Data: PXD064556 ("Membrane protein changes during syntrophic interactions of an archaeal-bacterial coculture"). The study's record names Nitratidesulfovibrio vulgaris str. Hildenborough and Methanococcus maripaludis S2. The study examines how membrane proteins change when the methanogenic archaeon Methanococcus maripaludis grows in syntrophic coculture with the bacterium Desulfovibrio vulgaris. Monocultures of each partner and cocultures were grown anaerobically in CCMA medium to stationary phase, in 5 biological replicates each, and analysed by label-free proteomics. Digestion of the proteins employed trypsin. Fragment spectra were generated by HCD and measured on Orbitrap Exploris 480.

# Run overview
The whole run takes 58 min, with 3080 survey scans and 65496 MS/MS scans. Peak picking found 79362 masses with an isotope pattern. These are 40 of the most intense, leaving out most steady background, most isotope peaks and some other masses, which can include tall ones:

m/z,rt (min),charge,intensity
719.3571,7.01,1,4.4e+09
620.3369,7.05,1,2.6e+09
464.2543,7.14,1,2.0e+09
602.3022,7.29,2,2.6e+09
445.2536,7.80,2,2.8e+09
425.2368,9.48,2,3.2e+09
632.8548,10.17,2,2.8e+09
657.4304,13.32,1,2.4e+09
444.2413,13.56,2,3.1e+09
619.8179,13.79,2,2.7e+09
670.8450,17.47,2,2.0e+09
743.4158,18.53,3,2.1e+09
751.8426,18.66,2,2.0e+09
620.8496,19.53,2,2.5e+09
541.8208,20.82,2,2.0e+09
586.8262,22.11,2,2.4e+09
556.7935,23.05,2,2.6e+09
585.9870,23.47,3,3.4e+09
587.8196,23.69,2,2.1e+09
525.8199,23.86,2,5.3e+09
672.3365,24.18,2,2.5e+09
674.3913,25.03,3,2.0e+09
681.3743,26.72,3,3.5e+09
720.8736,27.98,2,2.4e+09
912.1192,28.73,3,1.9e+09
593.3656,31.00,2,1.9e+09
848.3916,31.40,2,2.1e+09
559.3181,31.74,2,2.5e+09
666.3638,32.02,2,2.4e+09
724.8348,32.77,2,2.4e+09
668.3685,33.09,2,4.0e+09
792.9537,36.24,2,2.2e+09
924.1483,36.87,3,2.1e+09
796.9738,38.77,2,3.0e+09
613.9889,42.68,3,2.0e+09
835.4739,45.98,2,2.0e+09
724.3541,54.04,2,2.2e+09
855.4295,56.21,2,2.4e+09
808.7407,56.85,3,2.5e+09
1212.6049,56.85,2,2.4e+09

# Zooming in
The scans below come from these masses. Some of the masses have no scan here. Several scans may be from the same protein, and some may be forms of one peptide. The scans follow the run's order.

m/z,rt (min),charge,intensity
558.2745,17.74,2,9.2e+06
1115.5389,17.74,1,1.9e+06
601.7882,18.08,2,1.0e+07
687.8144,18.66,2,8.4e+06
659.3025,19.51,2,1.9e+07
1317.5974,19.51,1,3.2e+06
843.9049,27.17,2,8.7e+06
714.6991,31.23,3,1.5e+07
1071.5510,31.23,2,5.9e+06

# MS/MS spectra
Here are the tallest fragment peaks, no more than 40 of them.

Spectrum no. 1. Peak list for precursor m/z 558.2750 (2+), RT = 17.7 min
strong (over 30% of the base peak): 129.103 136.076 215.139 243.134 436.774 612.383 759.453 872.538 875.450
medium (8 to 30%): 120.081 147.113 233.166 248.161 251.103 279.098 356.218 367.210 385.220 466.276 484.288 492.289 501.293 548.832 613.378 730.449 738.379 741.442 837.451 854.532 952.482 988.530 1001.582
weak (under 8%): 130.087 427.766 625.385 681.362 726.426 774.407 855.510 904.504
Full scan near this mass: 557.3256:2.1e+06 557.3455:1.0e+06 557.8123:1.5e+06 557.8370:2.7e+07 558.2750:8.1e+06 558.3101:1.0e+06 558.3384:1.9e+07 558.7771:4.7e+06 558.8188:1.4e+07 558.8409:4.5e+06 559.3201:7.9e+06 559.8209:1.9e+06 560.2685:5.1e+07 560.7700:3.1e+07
Assigned peaks: y1 +K = 147.113; y6 = 681.362; y7 +G = 738.379; y8 +V = 837.451; y9 +D = 952.482; b2 +YD = 279.098; y1-H2O = 129.103; y1-NH3 = 130.087; y4-H2O = 492.289; a2 = 251.103; imm. Y = 136.076
Matches: {"YDVGNGYTVK": "very high, 99%"}
Protein: S-layer protein (slp, Q6M088)

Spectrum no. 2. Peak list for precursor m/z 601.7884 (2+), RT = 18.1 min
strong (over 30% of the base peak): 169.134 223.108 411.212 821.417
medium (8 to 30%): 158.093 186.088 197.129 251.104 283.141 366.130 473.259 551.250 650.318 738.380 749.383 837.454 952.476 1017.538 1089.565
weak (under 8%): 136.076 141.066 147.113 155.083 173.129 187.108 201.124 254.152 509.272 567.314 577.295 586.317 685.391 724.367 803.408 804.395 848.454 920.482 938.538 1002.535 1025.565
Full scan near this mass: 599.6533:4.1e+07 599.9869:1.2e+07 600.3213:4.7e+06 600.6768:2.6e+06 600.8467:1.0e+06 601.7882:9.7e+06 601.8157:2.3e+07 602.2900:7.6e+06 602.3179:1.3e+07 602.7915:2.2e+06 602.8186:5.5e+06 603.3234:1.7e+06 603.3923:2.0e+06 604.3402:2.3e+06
Compared with scan 1, this peptide measures about 87.03 Da heavier. The peaks in common include scan 1's y1, y7, y8 and y9. Shifted by that mass: that scan's b2 to 366.130 (b3 here).
Assigned peaks: y1 +K = 147.113; y5 = 567.314; y7 +GN = 738.380; y8 +V = 837.454; y9 +D = 952.476; b2 +SY = 251.104; b3 +D = 366.130; a2 = 223.108; imm. Y = 136.076
Matches: {"SYDVGNGYTVK": "very high, 99%"}
Protein: S-layer protein (slp, Q6M088)

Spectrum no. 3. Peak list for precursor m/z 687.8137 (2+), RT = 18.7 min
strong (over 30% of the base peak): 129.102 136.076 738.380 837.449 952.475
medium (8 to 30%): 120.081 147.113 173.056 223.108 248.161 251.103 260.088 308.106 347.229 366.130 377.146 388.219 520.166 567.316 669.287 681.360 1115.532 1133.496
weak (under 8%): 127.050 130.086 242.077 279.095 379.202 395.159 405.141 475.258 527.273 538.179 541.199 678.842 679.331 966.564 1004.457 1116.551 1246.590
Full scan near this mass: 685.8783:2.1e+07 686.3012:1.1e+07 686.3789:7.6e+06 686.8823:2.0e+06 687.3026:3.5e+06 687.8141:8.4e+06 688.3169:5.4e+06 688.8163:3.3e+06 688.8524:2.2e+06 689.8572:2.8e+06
Against scan 2, the neutral mass is about 172.05 Da heavier. Shared peaks include that scan's y1, y5, y7, y8 and y9. Moved by the same mass: that scan's b3 to 538.179 (b5 here).
Assigned peaks: y1 +K = 147.113; y3 +TV = 347.229; y5 +GY = 567.316; y6 +N = 681.360; y7 +G = 738.380; y8 +V = 837.449; y9 +D = 952.475; y10 +Y = 1115.532; b2 +GD = 173.056; b3 +S = 260.088; b5 +YD = 538.179; y1-H2O = 129.102; y1-NH3 = 130.086; b3-H2O = 242.077; b4-H2O = 405.141; b5-H2O = 520.166; int. SY-CO = 223.108; int. SY = 251.103; int. DSY = 366.130; imm. Y = 136.076
Matches: {"GDSYDVGNGYTVK": "very high, 99%"}
Protein: S-layer protein (slp, Q6M088)

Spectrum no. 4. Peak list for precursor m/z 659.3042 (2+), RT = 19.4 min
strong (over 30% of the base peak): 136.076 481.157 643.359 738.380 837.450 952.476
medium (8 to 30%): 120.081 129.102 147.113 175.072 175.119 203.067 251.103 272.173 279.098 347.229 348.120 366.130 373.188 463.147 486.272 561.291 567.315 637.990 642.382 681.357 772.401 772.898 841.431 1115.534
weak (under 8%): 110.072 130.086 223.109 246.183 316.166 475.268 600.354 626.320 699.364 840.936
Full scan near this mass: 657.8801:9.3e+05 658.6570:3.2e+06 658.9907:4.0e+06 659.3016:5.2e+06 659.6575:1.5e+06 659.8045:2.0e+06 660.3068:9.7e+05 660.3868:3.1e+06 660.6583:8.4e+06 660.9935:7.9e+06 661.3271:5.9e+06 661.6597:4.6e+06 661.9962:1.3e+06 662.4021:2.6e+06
Against scan 3, this peptide measures about 57.02 Da lighter. Shared peaks include that scan's y1, y3, y5, y6, y7, y8, y9 and y10. Shifted by that mass: scan 3's b3 to 203.067 (b2 here), b5 to 481.157 (b4 here).
Assigned peaks: y1 +K = 147.113; y2 +V = 246.183; y3 +T = 347.229; y5 +GY = 567.315; y6 +N = 681.357; y7 +G = 738.380; y8 +V = 837.450; y9 +D = 952.476; y10 +Y = 1115.534; b2 +DS = 203.067; b3 +Y = 366.130; b4 +D = 481.157; y1-H2O = 129.102; y1-NH3 = 130.086; b3-H2O = 348.120; b4-H2O = 463.147; a2 = 175.072; int. SY-CO = 223.109; int. SY = 251.103; int. YD = 279.098; imm. Y = 136.076
Matches: {"DSYDVGNGYTVK": "very high, 99%"}
Protein: S-layer protein (slp, Q6M088)

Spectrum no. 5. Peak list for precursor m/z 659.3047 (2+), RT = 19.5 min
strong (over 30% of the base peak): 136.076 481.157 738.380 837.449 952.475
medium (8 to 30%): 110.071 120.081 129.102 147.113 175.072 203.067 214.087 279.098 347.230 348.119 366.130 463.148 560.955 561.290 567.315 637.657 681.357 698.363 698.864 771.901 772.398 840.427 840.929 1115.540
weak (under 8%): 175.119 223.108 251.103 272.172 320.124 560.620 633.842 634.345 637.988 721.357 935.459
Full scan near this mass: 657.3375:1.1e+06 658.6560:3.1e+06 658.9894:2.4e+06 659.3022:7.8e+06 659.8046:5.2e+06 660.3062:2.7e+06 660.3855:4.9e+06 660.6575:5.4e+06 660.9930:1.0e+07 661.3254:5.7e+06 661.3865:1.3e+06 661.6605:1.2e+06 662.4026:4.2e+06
Same precursor as scan 4 and at about the same time. Shared peaks include scan 4's y1, y3, y5, y6, y7, y8, y9 and y10.
Assigned peaks: y1 +K = 147.113; y3 +TV = 347.230; y5 +GY = 567.315; y6 +N = 681.357; y7 +G = 738.380; y8 +V = 837.449; y9 +D = 952.475; y10 +Y = 1115.540; b2 +DS = 203.067; b3 +Y = 366.130; b4 +D = 481.157; y1-H2O = 129.102; y7-NH3 = 721.357; b3-H2O = 348.119; b4-H2O = 463.148; a2 = 175.072; int. SY-CO = 223.108; int. SY = 251.103; int. YD = 279.098; imm. Y = 136.076
Matches: {"DSYDVGNGYTVK": "very high, 99%"}
Protein: S-layer protein (slp, Q6M088)

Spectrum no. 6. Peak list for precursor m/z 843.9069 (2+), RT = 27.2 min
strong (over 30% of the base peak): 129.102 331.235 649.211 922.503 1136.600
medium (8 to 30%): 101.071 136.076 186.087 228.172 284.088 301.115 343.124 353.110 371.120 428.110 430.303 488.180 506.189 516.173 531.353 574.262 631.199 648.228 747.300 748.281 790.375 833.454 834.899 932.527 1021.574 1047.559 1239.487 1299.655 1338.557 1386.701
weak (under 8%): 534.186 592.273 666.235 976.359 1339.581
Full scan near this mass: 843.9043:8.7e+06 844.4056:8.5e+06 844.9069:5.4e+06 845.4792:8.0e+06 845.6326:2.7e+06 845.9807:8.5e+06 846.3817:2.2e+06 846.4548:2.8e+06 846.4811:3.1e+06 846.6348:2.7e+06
Assigned peaks: y3 +KIA = 331.235; y4 +V = 430.303; y5 +T = 531.353; y9 = 922.503; y10 +V = 1021.574; y11 +D = 1136.600; y12 +Y = 1299.655; y13 +S = 1386.701; b2 +QG = 186.087; b3 +D = 301.115; b6 +SYD = 666.235; b3-NH3 = 284.088; b4-NH3 = 371.120; b5-NH3 = 534.186; b6-H2O = 648.228; b6-NH3 = 649.211; b7-H2O = 747.300; b7-NH3 = 748.281; b10-NH3 = 976.359; b12-H2O = 1239.487; b13-H2O = 1338.557; b15-H2O 2+ = 790.375; a1 = 101.071; prec-H2O 2+ = 834.899; int. VK = 228.172; imm. Y = 136.076
Matches: {"QGDSYDVGNGYTVKIA": "very high, 99%"}
Protein: S-layer protein (slp, Q6M088)

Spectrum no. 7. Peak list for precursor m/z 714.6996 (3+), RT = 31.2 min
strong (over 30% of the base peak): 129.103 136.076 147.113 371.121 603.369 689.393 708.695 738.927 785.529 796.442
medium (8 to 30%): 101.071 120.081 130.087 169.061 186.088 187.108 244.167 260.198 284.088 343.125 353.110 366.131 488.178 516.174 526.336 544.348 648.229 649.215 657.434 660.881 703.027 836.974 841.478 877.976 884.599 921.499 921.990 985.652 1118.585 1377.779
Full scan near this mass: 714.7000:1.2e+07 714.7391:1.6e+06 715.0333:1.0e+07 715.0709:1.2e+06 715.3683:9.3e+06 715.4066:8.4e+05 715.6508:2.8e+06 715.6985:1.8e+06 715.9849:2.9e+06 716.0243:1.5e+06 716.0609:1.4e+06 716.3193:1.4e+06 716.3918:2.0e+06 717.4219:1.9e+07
Assigned peaks: y1 +K = 147.113; y2 +L = 260.198; y5 +ANV = 544.348; y6 +I = 657.434; y7 +K = 785.529; y8 +V = 884.599; y9 +T = 985.652; y11 2+ +GY = 603.369; y12 2+ +N[+0.9840] = 660.881; y13 +G = 1377.779; y13 2+ = 689.393; y14 2+ +V = 738.927; y15 2+ +D = 796.442; y16 2+ +Y = 877.976; y17 2+ +S = 921.499; b2 +QG = 186.088; y1-H2O = 129.103; y1-NH3 = 130.087; b2-NH3 = 169.061; b3-NH3 = 284.088; b4-NH3 = 371.121; b6-H2O = 648.229; b6-NH3 = 649.215; a1 = 101.071; prec-H2O 3+ = 708.695; int. DSY = 366.131; imm. Y = 136.076
Matches: {"QGDSYDVGN[+0.9840]GYTVKIANVLK": "very high, 99%"}
Protein: S-layer protein (slp, Q6M088)

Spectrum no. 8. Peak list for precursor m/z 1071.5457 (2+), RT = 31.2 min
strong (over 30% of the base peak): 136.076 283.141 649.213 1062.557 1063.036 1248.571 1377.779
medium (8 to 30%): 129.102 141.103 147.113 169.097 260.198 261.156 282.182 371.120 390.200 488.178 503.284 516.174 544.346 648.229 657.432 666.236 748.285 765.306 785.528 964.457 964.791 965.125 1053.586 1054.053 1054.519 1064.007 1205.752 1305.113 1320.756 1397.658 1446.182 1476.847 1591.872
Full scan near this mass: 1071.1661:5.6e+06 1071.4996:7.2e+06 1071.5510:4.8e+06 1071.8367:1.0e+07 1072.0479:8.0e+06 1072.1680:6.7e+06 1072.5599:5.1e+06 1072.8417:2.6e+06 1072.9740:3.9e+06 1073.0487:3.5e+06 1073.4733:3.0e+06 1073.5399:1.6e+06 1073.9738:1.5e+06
Same neutral mass as scan 7, at another charge and at about the same time. Recurring here: that scan's y1, y2, y5, y6, y7 and y13.
Assigned peaks: y1 +K = 147.113; y2 +L = 260.198; y5 +ANV = 544.346; y6 +I = 657.432; y7 +K = 785.528; y12 = 1320.756; y13 +G = 1377.779; y14 +V = 1476.847; y15 +D = 1591.872; b6 = 666.236; b7 +V = 765.306; y1-H2O = 129.102; b4-NH3 = 371.120; b6-H2O = 648.229; b6-NH3 = 649.213; b7-NH3 = 748.285; prec-NH3 2+ = 1063.036; imm. Y = 136.076
Matches: {"QGDSYDVGN[+0.9840]GYTVKIANVLK": "moderate, 75%"}
Protein: S-layer protein (slp, Q6M088), if the peptide is right

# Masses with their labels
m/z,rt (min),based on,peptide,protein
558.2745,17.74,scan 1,YDVGNGYTVK,slp
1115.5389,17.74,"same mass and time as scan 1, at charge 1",YDVGNGYTVK,slp
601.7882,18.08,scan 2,SYDVGNGYTVK,slp
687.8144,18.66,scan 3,GDSYDVGNGYTVK,slp
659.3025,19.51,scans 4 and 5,DSYDVGNGYTVK,slp
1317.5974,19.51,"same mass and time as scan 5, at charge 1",DSYDVGNGYTVK,slp
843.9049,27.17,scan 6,QGDSYDVGNGYTVKIA,slp
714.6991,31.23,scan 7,QGDSYDVGN[+0.9840]GYTVKIANVLK,slp
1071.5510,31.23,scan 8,QGDSYDVGN[+0.9840]GYTVKIANVLK (uncertain),"slp, if the peptide is right"

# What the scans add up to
- Scans 1, 2, 3, 4, 5, 6 and 7: 6 peptides of S-layer protein (slp, Q6M088). These scans cover residues 283-302 of its 575 residues. Scan 8 may belong here too.